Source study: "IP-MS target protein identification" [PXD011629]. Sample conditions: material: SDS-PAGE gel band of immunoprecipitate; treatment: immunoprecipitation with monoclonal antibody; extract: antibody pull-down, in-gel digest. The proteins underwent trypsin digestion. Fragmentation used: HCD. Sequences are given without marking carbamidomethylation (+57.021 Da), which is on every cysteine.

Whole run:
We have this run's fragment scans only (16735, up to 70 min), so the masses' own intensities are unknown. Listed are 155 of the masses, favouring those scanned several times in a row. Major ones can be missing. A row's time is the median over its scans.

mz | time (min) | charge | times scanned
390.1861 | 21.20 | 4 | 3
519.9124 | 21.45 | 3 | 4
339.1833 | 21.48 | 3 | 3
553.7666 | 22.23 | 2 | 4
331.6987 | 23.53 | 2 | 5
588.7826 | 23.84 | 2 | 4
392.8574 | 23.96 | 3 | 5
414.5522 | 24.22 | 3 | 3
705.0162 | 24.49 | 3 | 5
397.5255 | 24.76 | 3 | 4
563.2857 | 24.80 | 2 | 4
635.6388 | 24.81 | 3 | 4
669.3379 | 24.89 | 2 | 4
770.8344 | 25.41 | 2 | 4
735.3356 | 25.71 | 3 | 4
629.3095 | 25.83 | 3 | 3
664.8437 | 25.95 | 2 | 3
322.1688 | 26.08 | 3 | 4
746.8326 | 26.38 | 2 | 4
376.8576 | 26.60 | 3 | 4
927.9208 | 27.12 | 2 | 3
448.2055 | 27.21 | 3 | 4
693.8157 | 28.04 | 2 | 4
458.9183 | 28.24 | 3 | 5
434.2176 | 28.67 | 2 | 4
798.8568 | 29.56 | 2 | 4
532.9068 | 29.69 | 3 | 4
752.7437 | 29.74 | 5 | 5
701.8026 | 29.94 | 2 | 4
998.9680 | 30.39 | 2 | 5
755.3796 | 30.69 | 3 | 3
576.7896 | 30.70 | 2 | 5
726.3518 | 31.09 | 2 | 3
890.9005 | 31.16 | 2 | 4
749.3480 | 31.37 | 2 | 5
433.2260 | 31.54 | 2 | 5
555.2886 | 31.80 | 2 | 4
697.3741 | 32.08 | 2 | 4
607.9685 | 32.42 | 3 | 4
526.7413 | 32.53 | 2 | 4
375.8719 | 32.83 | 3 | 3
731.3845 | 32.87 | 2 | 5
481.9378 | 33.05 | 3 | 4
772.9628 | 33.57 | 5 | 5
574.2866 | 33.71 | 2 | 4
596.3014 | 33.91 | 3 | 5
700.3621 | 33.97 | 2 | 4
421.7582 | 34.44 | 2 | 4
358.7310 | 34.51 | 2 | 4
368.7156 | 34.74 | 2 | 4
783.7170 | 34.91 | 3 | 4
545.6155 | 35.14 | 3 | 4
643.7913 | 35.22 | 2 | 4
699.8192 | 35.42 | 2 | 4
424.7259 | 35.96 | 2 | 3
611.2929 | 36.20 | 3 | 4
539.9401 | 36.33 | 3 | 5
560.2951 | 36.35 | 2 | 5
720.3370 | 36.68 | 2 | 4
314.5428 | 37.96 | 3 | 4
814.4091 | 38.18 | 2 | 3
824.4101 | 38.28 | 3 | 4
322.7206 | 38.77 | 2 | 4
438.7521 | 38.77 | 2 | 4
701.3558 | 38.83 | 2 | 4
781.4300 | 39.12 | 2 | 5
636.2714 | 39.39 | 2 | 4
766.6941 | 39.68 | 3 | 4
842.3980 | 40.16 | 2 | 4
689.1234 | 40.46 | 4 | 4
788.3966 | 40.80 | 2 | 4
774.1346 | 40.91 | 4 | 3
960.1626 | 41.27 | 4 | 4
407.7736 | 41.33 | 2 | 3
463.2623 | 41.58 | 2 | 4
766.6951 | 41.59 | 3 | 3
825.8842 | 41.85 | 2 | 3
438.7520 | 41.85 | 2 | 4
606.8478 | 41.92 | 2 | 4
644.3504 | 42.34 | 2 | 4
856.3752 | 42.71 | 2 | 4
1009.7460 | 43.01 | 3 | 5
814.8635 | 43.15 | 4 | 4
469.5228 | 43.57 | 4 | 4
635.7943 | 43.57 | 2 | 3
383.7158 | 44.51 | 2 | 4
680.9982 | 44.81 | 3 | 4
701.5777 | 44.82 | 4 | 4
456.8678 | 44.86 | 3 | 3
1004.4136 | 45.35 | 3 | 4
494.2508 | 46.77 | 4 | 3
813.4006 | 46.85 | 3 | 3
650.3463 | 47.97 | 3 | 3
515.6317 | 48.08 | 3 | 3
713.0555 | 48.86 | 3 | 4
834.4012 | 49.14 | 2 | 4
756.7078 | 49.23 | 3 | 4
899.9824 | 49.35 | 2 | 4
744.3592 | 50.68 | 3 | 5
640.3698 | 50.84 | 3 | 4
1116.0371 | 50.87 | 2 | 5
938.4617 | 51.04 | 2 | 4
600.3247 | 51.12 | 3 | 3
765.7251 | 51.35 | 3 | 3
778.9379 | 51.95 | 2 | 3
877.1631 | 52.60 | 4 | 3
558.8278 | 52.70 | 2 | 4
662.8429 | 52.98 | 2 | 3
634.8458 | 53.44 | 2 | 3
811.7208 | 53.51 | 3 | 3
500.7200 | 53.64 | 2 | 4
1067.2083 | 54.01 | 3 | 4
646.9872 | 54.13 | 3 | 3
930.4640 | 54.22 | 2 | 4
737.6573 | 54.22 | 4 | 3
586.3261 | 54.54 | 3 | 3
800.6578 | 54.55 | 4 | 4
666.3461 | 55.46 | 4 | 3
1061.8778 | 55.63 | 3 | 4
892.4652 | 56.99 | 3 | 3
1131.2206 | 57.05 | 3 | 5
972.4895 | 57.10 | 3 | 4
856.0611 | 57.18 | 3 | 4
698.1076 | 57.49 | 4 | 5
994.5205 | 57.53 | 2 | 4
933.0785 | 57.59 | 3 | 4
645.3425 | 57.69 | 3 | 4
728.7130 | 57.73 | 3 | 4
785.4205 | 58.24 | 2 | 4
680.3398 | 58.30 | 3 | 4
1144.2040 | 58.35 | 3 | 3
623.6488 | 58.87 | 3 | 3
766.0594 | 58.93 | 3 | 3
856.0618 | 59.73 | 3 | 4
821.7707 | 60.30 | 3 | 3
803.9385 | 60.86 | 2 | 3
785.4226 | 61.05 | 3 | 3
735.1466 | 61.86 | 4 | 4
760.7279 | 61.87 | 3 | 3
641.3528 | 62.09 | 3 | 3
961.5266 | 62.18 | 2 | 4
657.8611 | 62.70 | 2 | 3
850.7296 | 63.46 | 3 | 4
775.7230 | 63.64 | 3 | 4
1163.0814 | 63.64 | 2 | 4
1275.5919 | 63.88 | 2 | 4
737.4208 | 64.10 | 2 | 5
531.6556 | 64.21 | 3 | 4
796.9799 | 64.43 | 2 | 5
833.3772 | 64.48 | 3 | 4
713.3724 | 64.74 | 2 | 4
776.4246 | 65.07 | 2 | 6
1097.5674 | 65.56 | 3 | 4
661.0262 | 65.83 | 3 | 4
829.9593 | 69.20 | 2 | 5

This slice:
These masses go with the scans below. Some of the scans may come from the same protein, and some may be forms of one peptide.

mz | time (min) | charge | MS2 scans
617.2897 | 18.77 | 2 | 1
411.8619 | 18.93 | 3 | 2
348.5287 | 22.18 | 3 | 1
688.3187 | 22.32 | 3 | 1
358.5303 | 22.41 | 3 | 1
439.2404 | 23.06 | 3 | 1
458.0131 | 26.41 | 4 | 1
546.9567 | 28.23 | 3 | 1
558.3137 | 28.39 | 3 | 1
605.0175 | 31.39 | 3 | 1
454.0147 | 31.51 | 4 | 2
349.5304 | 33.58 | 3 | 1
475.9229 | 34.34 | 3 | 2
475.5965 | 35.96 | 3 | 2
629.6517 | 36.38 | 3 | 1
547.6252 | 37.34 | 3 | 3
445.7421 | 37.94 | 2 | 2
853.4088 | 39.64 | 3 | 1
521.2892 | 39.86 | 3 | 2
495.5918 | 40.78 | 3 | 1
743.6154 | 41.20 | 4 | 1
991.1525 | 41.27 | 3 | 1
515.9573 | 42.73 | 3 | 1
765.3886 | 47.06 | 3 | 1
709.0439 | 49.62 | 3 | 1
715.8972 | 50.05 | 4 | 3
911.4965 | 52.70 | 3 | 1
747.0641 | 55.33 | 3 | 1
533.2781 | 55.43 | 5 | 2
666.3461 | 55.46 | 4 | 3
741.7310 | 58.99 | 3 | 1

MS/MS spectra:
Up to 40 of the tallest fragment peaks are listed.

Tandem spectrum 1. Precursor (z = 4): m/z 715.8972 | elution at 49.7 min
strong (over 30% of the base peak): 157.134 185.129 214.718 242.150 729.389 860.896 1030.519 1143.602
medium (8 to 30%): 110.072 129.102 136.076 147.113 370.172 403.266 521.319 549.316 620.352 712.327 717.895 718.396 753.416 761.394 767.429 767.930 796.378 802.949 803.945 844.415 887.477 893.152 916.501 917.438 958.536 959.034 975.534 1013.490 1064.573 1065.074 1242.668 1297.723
Match: LAGLLQHPDPIVINHVISVDPNDQKK - 0.99
Ions assigned:
- imm. H, 110.07
- y1-H2O, 129.10
- y1, 147.11
- a2, 157.13
- b2, 185.13
- b3, 242.15
- y3, 403.27
- y6, 729.39
- y7, 844.42
- y25+++, 916.50
- y17++, 958.54
- y17++ isotope, 959.03
- y9-NH3, 1013.49
- y9, 1030.52
- y19++, 1064.57
- y19++ isotope, 1065.07
- y10, 1143.60
- y11, 1242.67

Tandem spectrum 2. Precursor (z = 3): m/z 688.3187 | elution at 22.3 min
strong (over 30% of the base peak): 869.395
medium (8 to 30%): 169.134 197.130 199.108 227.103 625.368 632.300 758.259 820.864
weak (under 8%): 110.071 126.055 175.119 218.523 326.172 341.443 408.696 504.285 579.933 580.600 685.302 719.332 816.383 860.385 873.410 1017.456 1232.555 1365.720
Match: VPEPPSSHSQGSGPSSGSPER - 0.99
Ions assigned:
- imm. H, 110.07
- a2, 169.13
- y1, 175.12
- b2, 197.13
- internal PE-CO, 199.11
- internal PE, 227.10
- b3, 326.17
- y8++, 408.70
- y18+++, 579.93
- y6, 632.30
- y14++, 685.30
- y7, 719.33
- y8, 816.38
- y17++, 820.86
- y18-H2O++, 860.39
- y18++, 869.40
- y9, 873.41
- y11, 1017.46
- y13, 1232.56

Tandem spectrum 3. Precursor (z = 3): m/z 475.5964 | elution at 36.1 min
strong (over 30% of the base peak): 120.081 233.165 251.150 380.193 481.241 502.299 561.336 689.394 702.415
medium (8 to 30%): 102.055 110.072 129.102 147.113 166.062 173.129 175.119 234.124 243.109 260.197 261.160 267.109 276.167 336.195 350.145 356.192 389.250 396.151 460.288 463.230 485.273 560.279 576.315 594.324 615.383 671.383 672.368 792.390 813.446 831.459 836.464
Match: IHETIESINQLK - 0.99
Ions assigned:
- imm. E, 102.06
- imm. H, 110.07
- y1-H2O, 129.10
- y1, 147.11
- b2, 251.15
- y2, 260.20
- internal INQ, 356.19
- b3, 380.19
- b4-H2O, 463.23
- b4, 481.24
- y4-NH3, 485.27
- y4, 502.30
- b5-H2O, 576.32
- b5, 594.32
- y5, 615.38
- y6, 702.42
- b7-H2O, 792.39
- y7-H2O, 813.45
- y7, 831.46

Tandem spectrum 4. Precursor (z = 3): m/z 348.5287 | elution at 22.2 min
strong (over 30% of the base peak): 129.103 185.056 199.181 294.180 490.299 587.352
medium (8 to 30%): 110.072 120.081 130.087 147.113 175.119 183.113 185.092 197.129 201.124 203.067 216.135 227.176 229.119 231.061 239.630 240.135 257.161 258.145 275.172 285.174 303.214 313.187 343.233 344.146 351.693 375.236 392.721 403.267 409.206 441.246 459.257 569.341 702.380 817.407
Match: LLDDPSKQK - 0.99
Ions assigned:
- y1-H2O, 129.10
- y1-NH3, 130.09
- y1, 147.11
- internal PS, 185.09
- a2, 199.18
- internal LD-CO, 201.12
- internal DD-CO, 203.07
- internal SK, 216.14
- b2, 227.18
- internal LD, 229.12
- internal DD, 231.06
- y2-H2O, 257.16
- y2-NH3, 258.15
- y2, 275.17
- y5-H2O++, 285.17
- y5++, 294.18
- internal PSK, 313.19
- internal LDD, 344.15
- y6++, 351.69
- y3, 403.27
- y7++, 409.21
- internal PSKQ, 441.25
- y4, 490.30
- y5-H2O, 569.34
- y5, 587.35
- y6, 702.38
- y7, 817.41

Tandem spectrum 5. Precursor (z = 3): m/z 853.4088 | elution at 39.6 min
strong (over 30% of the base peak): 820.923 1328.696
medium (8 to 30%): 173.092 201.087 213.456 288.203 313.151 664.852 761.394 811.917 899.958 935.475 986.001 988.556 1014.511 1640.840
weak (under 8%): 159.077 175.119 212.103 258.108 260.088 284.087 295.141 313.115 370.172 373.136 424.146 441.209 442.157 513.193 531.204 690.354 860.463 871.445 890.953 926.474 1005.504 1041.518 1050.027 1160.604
Match: AEGDSAGTAGTPGGTPAGDKVASWELR - 0.99
Ions assigned:
- internal SA, 159.08
- a2, 173.09
- y1, 175.12
- b2, 201.09
- internal PGG, 212.10
- b3, 258.11
- internal GDS, 260.09
- y2, 288.20
- internal GTPG, 313.15
- b4, 373.14
- b5-H2O, 442.16
- b6-H2O, 513.19
- b6, 531.20
- y12++, 664.85
- y5, 690.35
- y6, 761.39
- y16-H2O++, 811.92
- y16++, 820.92
- y7, 860.46
- y17++, 871.45
- y18-H2O++, 890.95
- y18++, 899.96
- y19-H2O++, 926.47
- y19++, 935.48
- y20++, 986.00
- y8, 988.56
- y21-H2O++, 1005.50
- y21++, 1014.51
- y22-NH3++, 1041.52
- y22++, 1050.03
- y10, 1160.60
- y12, 1328.70
- y16, 1640.84

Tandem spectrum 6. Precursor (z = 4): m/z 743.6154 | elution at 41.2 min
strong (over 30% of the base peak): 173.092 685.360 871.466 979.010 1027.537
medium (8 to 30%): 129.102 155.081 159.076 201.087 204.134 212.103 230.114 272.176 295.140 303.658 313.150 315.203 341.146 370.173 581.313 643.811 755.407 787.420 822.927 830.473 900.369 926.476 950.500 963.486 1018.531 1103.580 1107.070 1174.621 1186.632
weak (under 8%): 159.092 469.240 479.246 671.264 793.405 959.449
Relative to scan 5, the neutral mass is about 413.23 Da heavier. Shared peaks include scan 5's b2. Moved by the same mass, divided by the ion's charge: that scan's y5 to 1103.58 (y9 here), y6 to 1174.62 (y10 here), y12++ to 871.47 (y16++ here), y16++ to 1027.54 (y20++ here).
Match: AEGDSAGTAGTPGGTPAGDKVASWELRVEGK - 0.90
Ions assigned:
- y1-H2O, 129.10
- internal PG, 155.08
- internal SA, 159.08
- imm. W, 159.09
- a2, 173.09
- b2, 201.09
- y2, 204.13
- internal PGG, 212.10
- a3, 230.11
- internal GTPG, 313.15
- internal PAGD, 341.15
- internal PAGDK, 469.24
- y16+++, 581.31
- b8-H2O, 671.26
- y20+++, 685.36
- y14++, 787.42
- y7, 830.47
- y16++, 871.47
- b11-H2O, 900.37
- y18++, 950.50
- y19++, 979.01
- y20-H2O++, 1018.53
- y20++, 1027.54
- y9, 1103.58
- y10, 1174.62

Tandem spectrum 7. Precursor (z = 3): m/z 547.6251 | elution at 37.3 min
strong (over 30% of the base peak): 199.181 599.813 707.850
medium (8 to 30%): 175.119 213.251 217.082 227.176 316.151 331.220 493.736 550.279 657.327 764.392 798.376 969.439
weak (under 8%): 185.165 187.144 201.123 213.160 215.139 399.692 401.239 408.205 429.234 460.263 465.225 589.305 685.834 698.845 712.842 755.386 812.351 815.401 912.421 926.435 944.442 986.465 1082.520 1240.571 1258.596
Match: IITDVIGNPEEERR - 0.99
Ions assigned:
- y1, 175.12
- internal VI-CO, 185.17
- internal IT-CO, 187.14
- a2, 199.18
- internal VI, 213.16
- internal IT, 215.14
- internal TD, 217.08
- b2, 227.18
- internal TDV, 316.15
- y2, 331.22
- y6-NH3++, 399.69
- y6++, 408.21
- internal ITDV, 429.23
- y3, 460.26
- y7++, 465.23
- y8++, 493.74
- y9++, 550.28
- y4, 589.31
- y10++, 599.81
- y11++, 657.33
- y12-H2O++, 698.85
- y12++, 707.85
- y13-H2O++, 755.39
- y13++, 764.39
- y6-NH3, 798.38
- y6, 815.40
- y7-NH3, 912.42
- y8-NH3, 969.44
- y8, 986.47
- y9-NH3, 1082.52

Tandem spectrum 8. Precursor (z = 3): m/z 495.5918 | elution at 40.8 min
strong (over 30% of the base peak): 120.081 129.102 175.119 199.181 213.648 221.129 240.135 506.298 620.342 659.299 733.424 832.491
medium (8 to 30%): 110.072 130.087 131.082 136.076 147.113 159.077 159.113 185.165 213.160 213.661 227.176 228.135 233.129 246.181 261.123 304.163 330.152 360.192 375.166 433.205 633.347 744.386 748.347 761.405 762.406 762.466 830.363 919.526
Against scan 7, this peptide measures about 156.10 Da lighter. Recurring here: scan 7's b2 and y1. Moved by the same mass, divided by the ion's charge: that scan's y3 to 304.16 (y2 here), y4 to 433.21 (y3 here), y6 to 659.30 (y5 here), y6++ to 330.15 (y5++ here), y8 to 830.36 (y7 here).
Match: IITDVIGNPEEER - 0.99
Ions assigned:
- y1, 175.12
- a2, 199.18
- b2, 227.18
- y2, 304.16
- y5++, 330.15
- y3, 433.21
- y5, 659.30
- y7, 830.36

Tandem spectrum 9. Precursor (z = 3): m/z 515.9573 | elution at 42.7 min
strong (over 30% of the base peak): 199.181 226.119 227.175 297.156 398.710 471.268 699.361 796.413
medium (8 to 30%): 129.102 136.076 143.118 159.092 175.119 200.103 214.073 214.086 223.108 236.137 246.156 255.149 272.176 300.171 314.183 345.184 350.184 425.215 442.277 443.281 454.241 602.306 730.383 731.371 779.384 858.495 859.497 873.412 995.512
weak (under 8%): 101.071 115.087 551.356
Match: LLVPQAQPPMPAQR - 0.99
Ions assigned:
- imm. Q, 101.07
- y1, 175.12
- a2, 199.18
- internal QA, 200.10
- internal PQ, 226.12
- b2, 227.18
- y4++, 236.14
- internal PQA, 297.16
- y6++, 350.18
- y7++, 398.71
- internal PQAQ, 425.22
- y4-NH3, 454.24
- y4, 471.27
- b5, 551.36
- y5, 602.31
- y6, 699.36
- y7-NH3, 779.38
- y7, 796.41
- y9, 995.51

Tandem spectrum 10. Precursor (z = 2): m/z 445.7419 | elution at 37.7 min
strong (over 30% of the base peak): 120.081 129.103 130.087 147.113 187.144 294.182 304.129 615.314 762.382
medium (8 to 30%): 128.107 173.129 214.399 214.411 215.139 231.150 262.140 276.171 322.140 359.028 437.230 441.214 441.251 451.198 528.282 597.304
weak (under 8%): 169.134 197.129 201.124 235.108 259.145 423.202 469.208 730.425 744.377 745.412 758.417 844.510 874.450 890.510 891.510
Match: KFSSFFK - 0.99
Ions assigned:
- imm. F, 120.08
- y1-H2O, 129.10
- y1-NH3, 130.09
- y1, 147.11
- internal FS, 235.11
- b2-NH3, 259.15
- b2, 276.17
- y2, 294.18
- internal FSS-H2O, 304.13
- internal FSS, 322.14
- prec-NH3++, 437.23
- y3, 441.25
- internal FSSF, 469.21
- y4, 528.28
- b5, 597.30
- y5, 615.31
- b6, 744.38
- y6, 762.38

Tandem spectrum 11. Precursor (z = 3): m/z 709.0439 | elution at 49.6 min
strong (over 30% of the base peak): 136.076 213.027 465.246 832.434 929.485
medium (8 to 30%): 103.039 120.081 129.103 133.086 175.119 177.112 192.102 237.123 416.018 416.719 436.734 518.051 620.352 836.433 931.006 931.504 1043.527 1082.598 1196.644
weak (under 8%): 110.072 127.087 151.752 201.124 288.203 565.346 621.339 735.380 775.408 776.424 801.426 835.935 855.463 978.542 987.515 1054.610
Match: YTSLRPGPPLNPPDFQGLR - 0.99
Ions assigned:
- imm. F, 120.08
- imm. Y, 136.08
- y1, 175.12
- internal SL, 201.12
- a2, 237.12
- y2, 288.20
- y7++, 416.72
- b8++, 436.73
- y8++, 465.25
- y5, 620.35
- b5, 621.34
- y6, 735.38
- b7, 775.41
- y7, 832.43
- y8, 929.49
- y17++, 931.01
- y17++ isotope, 931.50
- y9, 1043.53
- a10, 1054.61
- b10, 1082.60
- b11, 1196.64

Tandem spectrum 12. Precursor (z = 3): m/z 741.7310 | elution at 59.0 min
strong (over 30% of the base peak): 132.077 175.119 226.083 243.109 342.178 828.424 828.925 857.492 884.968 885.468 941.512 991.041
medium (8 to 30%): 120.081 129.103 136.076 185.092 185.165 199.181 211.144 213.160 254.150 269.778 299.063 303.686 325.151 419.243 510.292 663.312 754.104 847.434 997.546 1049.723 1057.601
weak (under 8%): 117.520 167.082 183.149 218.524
Match: NQVIIPLVLSPDRDEDLMR - 0.90
Ions assigned:
- internal SP-H2O, 167.08
- y1, 175.12
- internal IP-CO, 183.15
- internal SP, 185.09
- internal VI-CO, 185.17
- internal IP, 211.14
- internal VI, 213.16
- b2-NH3, 226.08
- b2, 243.11
- b3-NH3, 325.15
- b3, 342.18
- y3, 419.24
- y5, 663.31
- y14++, 828.42
- y14++ isotope, 828.93
- y15++, 884.97
- y15++ isotope, 885.47
- y16++, 941.51
- y17++, 991.04

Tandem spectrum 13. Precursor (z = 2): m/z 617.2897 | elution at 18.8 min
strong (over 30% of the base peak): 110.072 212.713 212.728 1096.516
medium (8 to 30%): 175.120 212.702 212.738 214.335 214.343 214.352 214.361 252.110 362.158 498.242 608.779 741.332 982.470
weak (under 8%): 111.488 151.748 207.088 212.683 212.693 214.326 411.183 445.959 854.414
Match: HNQLQDGHER - 0.99
Ions assigned:
- imm. H, 110.07
- y1, 175.12
- b2, 252.11
- b3-H2O, 362.16
- y4, 498.24
- prec-NH3++, 608.78
- y6, 741.33
- y7, 854.41
- y8, 982.47
- y9, 1096.52

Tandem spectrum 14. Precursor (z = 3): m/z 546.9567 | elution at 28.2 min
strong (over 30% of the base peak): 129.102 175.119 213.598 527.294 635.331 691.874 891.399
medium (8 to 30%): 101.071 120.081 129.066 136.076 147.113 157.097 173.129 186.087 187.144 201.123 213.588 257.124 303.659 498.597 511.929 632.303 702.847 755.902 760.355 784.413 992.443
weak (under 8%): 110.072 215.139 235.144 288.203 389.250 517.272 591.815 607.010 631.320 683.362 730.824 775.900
Match: AGQLSEHRELETLR - 0.99
Ions assigned:
- a2, 101.07
- imm. H, 110.07
- b2, 129.07
- internal LS-CO, 173.13
- y1, 175.12
- internal GQ, 186.09
- internal TL-CO, 187.14
- internal LS, 201.12
- internal TL, 215.14
- b3, 257.12
- y2, 288.20
- y3, 389.25
- y8++, 527.29
- y9++, 591.82
- y10++, 635.33
- y11-NH3++, 683.36
- y11++, 691.87
- y12++, 755.90
- y13-NH3++, 775.90
- y13++, 784.41

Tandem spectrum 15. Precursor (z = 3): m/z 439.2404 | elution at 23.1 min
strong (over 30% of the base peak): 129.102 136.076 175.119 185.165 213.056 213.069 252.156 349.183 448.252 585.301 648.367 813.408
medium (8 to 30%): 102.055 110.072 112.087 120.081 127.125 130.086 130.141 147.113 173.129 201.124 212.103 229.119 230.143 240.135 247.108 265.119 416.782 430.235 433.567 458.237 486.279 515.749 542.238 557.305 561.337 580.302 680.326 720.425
Match: RLEGELDTARR - 0.90
Ions assigned:
- imm. E, 102.06
- imm. R-NH3, 112.09
- y1, 175.12
- y4++, 252.16
- prec-NH3+++, 433.57
- y4-NH3, 486.28
- a5, 557.31
- y10++, 580.30
- b5, 585.30
- b7, 813.41

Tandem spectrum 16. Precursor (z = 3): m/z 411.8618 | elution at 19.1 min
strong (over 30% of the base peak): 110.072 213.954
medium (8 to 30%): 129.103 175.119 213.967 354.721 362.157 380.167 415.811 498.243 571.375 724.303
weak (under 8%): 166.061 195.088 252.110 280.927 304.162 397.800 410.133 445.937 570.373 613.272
Same neutral mass as scan 13, at another charge and at about the same time. Shared peaks include scan 13's b2, y1 and y4.
Match: HNQLQDGHER - 0.99
Ions assigned:
- imm. H, 110.07
- y1, 175.12
- internal GH, 195.09
- b2, 252.11
- y2, 304.16
- b3-H2O, 362.16
- b3, 380.17
- y4, 498.24
- y5, 613.27
- y6-NH3, 724.30

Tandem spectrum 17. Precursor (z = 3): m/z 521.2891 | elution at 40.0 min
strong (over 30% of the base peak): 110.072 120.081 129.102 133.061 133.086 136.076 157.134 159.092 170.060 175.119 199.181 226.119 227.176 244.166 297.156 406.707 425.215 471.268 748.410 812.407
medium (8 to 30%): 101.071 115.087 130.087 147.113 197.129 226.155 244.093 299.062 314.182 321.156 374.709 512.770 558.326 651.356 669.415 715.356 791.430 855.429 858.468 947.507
Compared with scan 9, the neutral mass is about 16.00 Da heavier. Shared peaks include scan 9's b2, y1 and y4. Shifted by that mass, divided by the ion's charge: that scan's y6 to 715.36, y7 to 812.41, y7++ to 406.71.
Match: LLVPQAQPPM[+15.9949]PAQR - 0.90
Ions assigned:
- imm. Q, 101.07
- y1, 175.12
- a2, 199.18
- b2, 227.18
- internal PQA, 297.16
- y7-CH4SO++, 374.71
- y7++, 406.71
- internal PQAQ, 425.22
- y4, 471.27
- y6-CH4SO, 651.36
- y6, 715.36
- y7-CH4SO, 748.41
- y7, 812.41
- y9-CH4SO, 947.51

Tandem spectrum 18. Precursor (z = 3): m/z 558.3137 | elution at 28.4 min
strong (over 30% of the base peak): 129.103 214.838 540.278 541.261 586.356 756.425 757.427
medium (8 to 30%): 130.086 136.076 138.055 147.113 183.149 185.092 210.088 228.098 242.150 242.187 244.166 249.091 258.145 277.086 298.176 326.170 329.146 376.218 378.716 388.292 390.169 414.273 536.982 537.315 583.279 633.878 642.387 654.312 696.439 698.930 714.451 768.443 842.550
Match: M[+15.9949]EIQEAIKKPLTQK - 0.50 or M[+15.9949]EIQEAIKKPITQK - 0.50
The I/L forms fit the peaks equally well.
Ions assigned for the first candidate:
- y1-H2O, 129.10
- y1-NH3, 130.09
- y1, 147.11
- a2, 249.09
- y2-NH3, 258.15
- b2, 277.09
- b3-CH4SO, 326.17
- internal QEA, 329.15
- y3, 376.22
- b3, 390.17
- prec-CH4SO+++, 536.98
- prec-CH4SO+++ isotope, 537.32
- y5, 586.36
- y11-NH3++, 633.88
- y11++, 642.39
- b6-CH4SO, 654.31
- y6-H2O, 696.44
- y12++, 698.93
- y6, 714.45
- y7, 842.55

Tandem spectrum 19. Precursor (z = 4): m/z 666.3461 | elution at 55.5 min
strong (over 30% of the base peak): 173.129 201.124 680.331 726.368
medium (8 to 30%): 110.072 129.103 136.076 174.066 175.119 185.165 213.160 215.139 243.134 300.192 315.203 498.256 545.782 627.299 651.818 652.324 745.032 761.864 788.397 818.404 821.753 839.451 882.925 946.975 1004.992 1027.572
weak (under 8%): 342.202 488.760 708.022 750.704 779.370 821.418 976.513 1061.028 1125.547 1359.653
Match: SLVIELDKELYGPDNHLVEWHR - 0.99
Ions assigned:
- imm. H, 110.07
- imm. Y, 136.08
- a2, 173.13
- y1, 175.12
- internal LV-CO, 185.17
- b2, 201.12
- internal LV, 213.16
- internal IE-CO, 215.14
- internal IE, 243.13
- b3, 300.19
- internal VIE, 342.20
- y7++, 488.76
- y3, 498.26
- y8++, 545.78
- y4, 627.30
- y10++, 651.82
- y10++ isotope, 652.32
- y11++, 680.33
- y5, 726.37
- y18+++, 750.70
- y12++, 761.86
- y19+++, 788.40
- y13++, 818.40
- y20+++, 821.42
- y20+++ isotope, 821.75
- y6, 839.45
- y14++, 882.93
- y15++, 946.98
- y7, 976.51
- b9, 1027.57
- y17++, 1061.03
- y18++, 1125.55
- y11, 1359.65

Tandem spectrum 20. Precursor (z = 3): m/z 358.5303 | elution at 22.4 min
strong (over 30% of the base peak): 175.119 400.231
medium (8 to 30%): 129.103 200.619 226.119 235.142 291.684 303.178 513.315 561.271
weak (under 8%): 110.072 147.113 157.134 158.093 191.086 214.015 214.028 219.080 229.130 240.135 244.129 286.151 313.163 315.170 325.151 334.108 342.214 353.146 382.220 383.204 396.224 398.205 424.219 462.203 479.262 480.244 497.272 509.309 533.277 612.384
Match: M[+15.9949]ADKVLPQR - 0.99
Ions assigned:
- y1-NH3, 158.09
- y1, 175.12
- a2, 191.09
- y3++, 200.62
- b2, 219.08
- internal PQ, 226.12
- internal DK, 244.13
- y2-NH3, 286.15
- y2, 303.18
- b3, 334.11
- y3-H2O, 382.22
- y3-NH3, 383.20
- b4-CH4SO, 398.21
- y3, 400.23
- b4, 462.20
- b5-CH4SO, 497.27
- y4, 513.32
- a5, 533.28
- b5, 561.27
- y5, 612.38

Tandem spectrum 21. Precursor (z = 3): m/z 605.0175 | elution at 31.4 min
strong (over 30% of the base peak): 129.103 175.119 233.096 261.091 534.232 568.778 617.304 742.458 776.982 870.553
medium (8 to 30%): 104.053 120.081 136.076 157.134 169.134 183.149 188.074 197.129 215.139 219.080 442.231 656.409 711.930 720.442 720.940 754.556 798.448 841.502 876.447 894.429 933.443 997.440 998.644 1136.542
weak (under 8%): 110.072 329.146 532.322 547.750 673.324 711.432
Match: MEIQEAIKKPLTQKR - 0.50 or MEIQEAIKKPITQKR - 0.50
The I/L forms fit the peaks equally well.
Ions assigned for the first candidate:
- imm. M, 104.05
- y1, 175.12
- internal LT-H2O, 197.13
- internal LT, 215.14
- a2, 233.10
- b2, 261.09
- internal QEA, 329.15
- internal IQEA, 442.23
- y4, 532.32
- y11++, 656.41
- y12-H2O++, 711.43
- y12-NH3++, 711.93
- y12++, 720.44
- y12++ isotope, 720.94
- y6, 742.46
- y13++, 776.98
- y14++, 841.50
- y7, 870.55
- y8, 998.64

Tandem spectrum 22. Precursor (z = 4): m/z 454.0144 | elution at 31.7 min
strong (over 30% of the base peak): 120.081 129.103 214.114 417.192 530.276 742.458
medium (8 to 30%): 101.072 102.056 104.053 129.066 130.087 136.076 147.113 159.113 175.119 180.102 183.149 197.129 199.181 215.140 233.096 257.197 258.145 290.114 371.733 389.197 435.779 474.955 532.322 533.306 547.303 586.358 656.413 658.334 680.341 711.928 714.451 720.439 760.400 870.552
Match: RMEIQEAIKKPLTQK - 0.75 or MEIQEAIKKPLTQKR - 0.10 or MEIQEAIKKPITQKR - 0.10
Ions assigned for the first candidate:
- imm. Q, 101.07
- imm. E, 102.06
- imm. M, 104.05
- y1-H2O, 129.10
- y1-NH3, 130.09
- y1, 147.11
- y3-NH3++, 180.10
- y2-NH3, 258.15
- a3, 389.20
- b3, 417.19
- b4, 530.28
- y5, 586.36
- b5, 658.33
- y6, 714.45

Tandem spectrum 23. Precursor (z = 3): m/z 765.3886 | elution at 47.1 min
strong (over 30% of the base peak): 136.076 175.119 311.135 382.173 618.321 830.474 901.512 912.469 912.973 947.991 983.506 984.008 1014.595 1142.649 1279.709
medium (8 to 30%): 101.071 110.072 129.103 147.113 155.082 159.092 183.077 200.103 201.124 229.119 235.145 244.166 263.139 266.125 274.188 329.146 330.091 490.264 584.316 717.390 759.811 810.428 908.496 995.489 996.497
Match: EAQAAWETQHQLALVQSEVR - 0.99
Ions assigned:
- imm. Q, 101.07
- imm. H, 110.07
- imm. W, 159.09
- y1, 175.12
- b2-H2O, 183.08
- internal AQ, 200.10
- internal EV-CO, 201.12
- internal EV, 229.12
- internal QH, 266.13
- y2, 274.19
- b3-H2O, 311.14
- b3, 329.15
- b4-H2O, 382.17
- y4, 490.26
- y5, 618.32
- y6, 717.39
- y14-H2O++, 810.43
- y7, 830.47
- y8, 901.51
- y15++, 912.47
- y15++ isotope, 912.97
- y16++, 947.99
- y17++, 983.51
- y17++ isotope, 984.01
- y9, 1014.60
- y10, 1142.65
- y11, 1279.71

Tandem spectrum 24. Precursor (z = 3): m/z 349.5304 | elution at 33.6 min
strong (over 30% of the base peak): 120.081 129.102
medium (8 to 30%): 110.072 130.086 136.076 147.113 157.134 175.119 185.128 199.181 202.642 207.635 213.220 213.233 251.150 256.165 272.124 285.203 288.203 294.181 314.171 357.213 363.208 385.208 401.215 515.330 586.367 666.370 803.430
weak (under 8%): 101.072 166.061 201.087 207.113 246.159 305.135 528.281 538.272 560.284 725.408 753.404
Compared with scan 10, the neutral mass is about 156.10 Da heavier. Recurring here: scan 10's y1, y2 and y4. Moved by the same mass: that scan's b5 to 753.40 (b6 here).
Match: RKFSSFFK - 0.99
Ions assigned:
- imm. F, 120.08
- y1-H2O, 129.10
- y1-NH3, 130.09
- y1, 147.11
- b3-H2O++, 207.64
- b4-H2O++, 251.15
- b2, 285.20
- y2, 294.18
- y4, 528.28
- a6, 725.41
- b6, 753.40

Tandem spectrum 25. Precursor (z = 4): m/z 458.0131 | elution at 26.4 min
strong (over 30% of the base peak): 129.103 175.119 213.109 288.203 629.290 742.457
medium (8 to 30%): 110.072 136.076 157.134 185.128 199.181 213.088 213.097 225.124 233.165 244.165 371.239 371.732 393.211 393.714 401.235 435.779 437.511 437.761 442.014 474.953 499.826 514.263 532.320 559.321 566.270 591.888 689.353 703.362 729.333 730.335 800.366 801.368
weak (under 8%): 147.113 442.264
Match: M[+15.9949]EIQEAIKKPLTQKR - 0.45 or M[+15.9949]EIQEAIKKPITQKR - 0.45
The I/L forms fit the peaks equally well.
Ions assigned for the first candidate:
- y1, 175.12
- b2-CH4SO, 213.09
- y6++, 371.73
- y7++, 435.78
- prec-CH4SO++++, 442.01
- prec-CH4SO++++ isotope, 442.26
- y8++, 499.83
- y4, 532.32
- y10++, 591.89
- y6, 742.46

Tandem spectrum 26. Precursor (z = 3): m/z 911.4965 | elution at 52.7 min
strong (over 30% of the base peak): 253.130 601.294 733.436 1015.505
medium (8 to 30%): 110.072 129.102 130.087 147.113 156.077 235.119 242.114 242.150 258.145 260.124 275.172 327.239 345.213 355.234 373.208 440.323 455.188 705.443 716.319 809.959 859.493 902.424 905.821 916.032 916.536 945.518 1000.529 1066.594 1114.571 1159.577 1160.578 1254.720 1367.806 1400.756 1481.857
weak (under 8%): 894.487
Against scan 1, this peptide measures about 128.09 Da lighter. The peaks in common include scan 1's b3 and y1. Shifted by that mass: scan 1's y3 to 275.17 (y2 here), y6 to 601.29 (y5 here), y7 to 716.32 (y6 here), y9 to 902.42 (y8 here), y10 to 1015.51 (y9 here).
Match: LAGLLQHPDPIVINHVISVDPNDQK - 0.99
Ions assigned:
- imm. H, 110.07
- y1-H2O, 129.10
- y1-NH3, 130.09
- y1, 147.11
- internal HP, 235.12
- b3, 242.15
- y2-NH3, 258.15
- y2, 275.17
- a4, 327.24
- b4, 355.23
- internal PNDQ, 455.19
- y5, 601.29
- a7, 705.44
- y6, 716.32
- b7, 733.44
- b15++, 809.96
- b16++, 859.49
- y16++, 894.49
- y8, 902.42
- prec-NH3+++, 905.82
- b17++, 916.03
- b17++ isotope, 916.54
- b9, 945.52
- y18++, 1000.53
- y9, 1015.51
- b20++, 1066.59
- y10, 1114.57
- b12, 1254.72
- b13, 1367.81
- b14, 1481.86

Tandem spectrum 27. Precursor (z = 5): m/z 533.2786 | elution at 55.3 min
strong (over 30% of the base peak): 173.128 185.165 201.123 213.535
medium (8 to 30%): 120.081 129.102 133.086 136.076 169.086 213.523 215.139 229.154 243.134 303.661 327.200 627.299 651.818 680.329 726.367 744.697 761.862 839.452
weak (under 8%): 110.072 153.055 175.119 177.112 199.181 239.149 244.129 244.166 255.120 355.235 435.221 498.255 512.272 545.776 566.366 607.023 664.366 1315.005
Same neutral mass as scan 19, at another charge and at about the same time. The peaks in common include scan 19's y3, y4, y5, y6, y8++, y10++, y11++ and y12++.
Match: SLVIELDKELYGPDNHLVEWHR - 0.90
Ions assigned:
- imm. H, 110.07
- imm. Y, 136.08
- a2, 173.13
- y1, 175.12
- b2, 201.12
- internal IE-CO, 215.14
- internal IE, 243.13
- internal DK, 244.13
- y3, 498.26
- y8++, 545.78
- y4, 627.30
- y10++, 651.82
- y11++, 680.33
- y5, 726.37
- y12++, 761.86
- y6, 839.45

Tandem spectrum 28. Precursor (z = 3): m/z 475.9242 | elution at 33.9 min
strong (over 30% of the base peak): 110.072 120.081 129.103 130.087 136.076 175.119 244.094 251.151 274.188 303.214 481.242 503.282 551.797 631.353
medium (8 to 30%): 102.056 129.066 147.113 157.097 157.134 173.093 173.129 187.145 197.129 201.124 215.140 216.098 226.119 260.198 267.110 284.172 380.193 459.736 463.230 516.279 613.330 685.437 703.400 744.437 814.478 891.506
Against scan 3, the neutral mass is about 0.98 Da heavier. Recurring here: that scan's b2, b3, b4, y1 and y2. Moved by the same mass: that scan's y4 to 503.28, y6 to 703.40.
Match: IHETIESIN[+0.9840]QLK - 0.85 or IHETIESINQ[+0.9840]LK - 0.15
Too few site-determining ions to place the modification firmly.
Ions assigned for the first candidate:
- imm. E, 102.06
- imm. H, 110.07
- y1-H2O, 129.10
- y1-NH3, 130.09
- y1, 147.11
- b2, 251.15
- y2, 260.20
- b3, 380.19
- b4-H2O, 463.23
- b4, 481.24
- y4, 503.28
- y6, 703.40

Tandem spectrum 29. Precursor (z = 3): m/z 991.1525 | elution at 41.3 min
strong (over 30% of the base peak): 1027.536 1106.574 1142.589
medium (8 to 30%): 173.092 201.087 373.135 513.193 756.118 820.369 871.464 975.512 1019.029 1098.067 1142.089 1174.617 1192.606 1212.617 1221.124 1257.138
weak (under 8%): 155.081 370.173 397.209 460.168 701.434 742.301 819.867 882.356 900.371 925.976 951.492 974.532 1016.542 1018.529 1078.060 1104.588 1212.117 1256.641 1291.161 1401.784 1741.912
Same neutral mass as scan 6, at another charge and at about the same time. Shared peaks include that scan's b2, y10, y16++ and y20++.
Match: AEGDSAGTAGTPGGTPAGDKVASWELRVEGK - 0.90
Ions assigned:
- internal PG, 155.08
- a2, 173.09
- b2, 201.09
- b4, 373.14
- b5, 460.17
- b6-H2O, 513.19
- y6, 701.43
- b9-H2O, 742.30
- y16++, 871.46
- b11-H2O, 900.37
- y8, 1016.54
- y20-H2O++, 1018.53
- y20-NH3++, 1019.03
- y20++, 1027.54
- y21++, 1078.06
- y22-NH3++, 1098.07
- y22++, 1106.57
- y23++, 1142.09
- y23++ isotope, 1142.59
- y10, 1174.62
- y24++, 1192.61
- y25-H2O++, 1212.12
- y25-NH3++, 1212.62
- y25++, 1221.12
- y26++, 1256.64
- y26++ isotope, 1257.14
- y27-H2O++, 1291.16
- y12, 1401.78
- y16, 1741.91

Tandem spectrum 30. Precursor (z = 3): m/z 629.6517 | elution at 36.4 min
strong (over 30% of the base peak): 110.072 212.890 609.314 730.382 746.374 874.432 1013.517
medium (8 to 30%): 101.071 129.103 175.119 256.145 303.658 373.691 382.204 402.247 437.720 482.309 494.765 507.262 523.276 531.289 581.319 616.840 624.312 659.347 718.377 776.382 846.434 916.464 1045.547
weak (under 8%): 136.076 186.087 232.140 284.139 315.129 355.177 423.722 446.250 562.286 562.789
Match: RAAFYHQPWAQEAVGR - 0.99
Ions assigned:
- imm. Q, 101.07
- imm. H, 110.07
- imm. Y, 136.08
- y1, 175.12
- y2, 232.14
- internal PW-CO, 256.15
- internal PW, 284.14
- internal PWA, 355.18
- b6++, 373.69
- y4, 402.25
- b7++, 437.72
- b4, 446.25
- y9++, 507.26
- y5, 531.29
- y10-H2O++, 562.29
- y10-H2O++ isotope, 562.79
- a5, 581.32
- b5, 609.31
- y6, 659.35
- a6, 718.38
- y7, 730.38
- b6, 746.37
- a7, 846.43
- b7, 874.43
- y8, 916.46
- y9, 1013.52

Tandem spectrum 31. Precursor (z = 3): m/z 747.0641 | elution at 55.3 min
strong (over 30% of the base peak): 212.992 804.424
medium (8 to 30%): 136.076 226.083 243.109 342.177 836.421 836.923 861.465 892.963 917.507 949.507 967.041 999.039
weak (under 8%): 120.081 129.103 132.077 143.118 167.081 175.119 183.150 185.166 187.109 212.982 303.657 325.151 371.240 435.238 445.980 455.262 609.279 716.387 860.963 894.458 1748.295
Compared with scan 12, this peptide measures about 16.00 Da heavier. The peaks in common include that scan's b2, b3 and y1. Moved by the same mass, divided by the ion's charge: scan 12's y3 to 435.24, y14++ to 836.42, y15++ to 892.96, y16++ to 949.51, y17++ to 999.04.
Match: NQVIIPLVLSPDRDEDLM[+15.9949]R - 0.90
Ions assigned:
- y1, 175.12
- b2-NH3, 226.08
- b2, 243.11
- b3-NH3, 325.15
- b3, 342.18
- y3-CH4SO, 371.24
- y3, 435.24
- b4, 455.26
- y14-CH4SO++, 804.42
- y14++, 836.42
- y14++ isotope, 836.92
- y15-CH4SO++, 860.96
- y15++, 892.96
- b16-NH3++, 894.46
- y16-CH4SO++, 917.51
- y16++, 949.51
- y17-CH4SO++, 967.04
- y17++, 999.04

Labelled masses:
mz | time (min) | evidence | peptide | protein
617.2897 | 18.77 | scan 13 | HNQLQDGHER | SMARCD2
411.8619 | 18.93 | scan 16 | HNQLQDGHER | SMARCD2
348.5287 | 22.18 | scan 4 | LLDDPSKQK | SMARCD2 (or a close relative)
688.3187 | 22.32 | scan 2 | VPEPPSSHSQGSGPSSGSPER | CNTROB
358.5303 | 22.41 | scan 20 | M[+15.9949]ADKVLPQR | SMARCD2
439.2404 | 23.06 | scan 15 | RLEGELDTARR | CNTROB
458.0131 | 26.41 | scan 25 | M[+15.9949]EIQEAIKKPLTQKR (I or L uncertain) | SMARCD2
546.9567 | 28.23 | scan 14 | AGQLSEHRELETLR | CNTROB
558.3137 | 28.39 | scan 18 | M[+15.9949]EIQEAIKKPLTQK (I or L uncertain) | SMARCD2
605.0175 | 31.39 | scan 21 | MEIQEAIKKPLTQKR (I or L uncertain) | SMARCD2
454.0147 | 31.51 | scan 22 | RMEIQEAIKKPLTQK (uncertain) | -
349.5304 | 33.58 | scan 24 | RKFSSFFK | SMARCD2 (or a close relative)
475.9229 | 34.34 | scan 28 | IHETIESIN[+0.9840]QLK (site uncertain) | SMARCD2 (or a close relative)
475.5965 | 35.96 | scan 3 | IHETIESINQLK | SMARCD2 (or a close relative)
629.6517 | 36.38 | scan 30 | RAAFYHQPWAQEAVGR | SMARCD2
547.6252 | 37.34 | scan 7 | IITDVIGNPEEERR | SMARCD2
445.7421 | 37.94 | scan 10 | KFSSFFK | SMARCD2 (or a close relative)
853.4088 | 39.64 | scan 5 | AEGDSAGTAGTPGGTPAGDKVASWELR | SMARCD2
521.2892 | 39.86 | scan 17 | LLVPQAQPPM[+15.9949]PAQR | SMARCD2
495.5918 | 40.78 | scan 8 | IITDVIGNPEEER | SMARCD2
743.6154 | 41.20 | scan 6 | AEGDSAGTAGTPGGTPAGDKVASWELRVEGK | SMARCD2
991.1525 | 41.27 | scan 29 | AEGDSAGTAGTPGGTPAGDKVASWELRVEGK | SMARCD2
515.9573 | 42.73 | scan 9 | LLVPQAQPPMPAQR | SMARCD2
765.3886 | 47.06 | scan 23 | EAQAAWETQHQLALVQSEVR | CNTROB
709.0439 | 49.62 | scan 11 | YTSLRPGPPLNPPDFQGLR | CNTROB
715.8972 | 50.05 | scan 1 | LAGLLQHPDPIVINHVISVDPNDQKK | SMARCD2
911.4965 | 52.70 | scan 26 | LAGLLQHPDPIVINHVISVDPNDQK | SMARCD2
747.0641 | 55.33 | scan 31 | NQVIIPLVLSPDRDEDLM[+15.9949]R | MED8
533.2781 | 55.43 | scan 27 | SLVIELDKELYGPDNHLVEWHR | SMARCD2
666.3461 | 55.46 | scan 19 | SLVIELDKELYGPDNHLVEWHR | SMARCD2
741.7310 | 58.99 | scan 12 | NQVIIPLVLSPDRDEDLMR | MED8

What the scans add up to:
- Scans 1, 3, 4, 5, 6, 7, 8, 9, 10, 13, 16, 17, 18, 19, 20, 21, 24, 25, 26, 27, 28, 29 and 30: 17 peptides of SWI/SNF-related matrix-associated actin-dependent regulator of chromatin subfamily D member 2 (SMARCD2, Q92925, Homo sapiens). These scans cover residues 119-132, 140-148, 178-192, 207-276, 341-350, 377-402, 440-451 and 481-509 of its 531 residues. 4 of the peptides could also come from a close relative.
- Scans 2, 11, 14, 15 and 23: 5 peptides of Centrobin (CNTROB, Q8N137, Homo sapiens). These scans cover residues 169-187, 339-352, 394-424 and 773-793 of its 903 residues.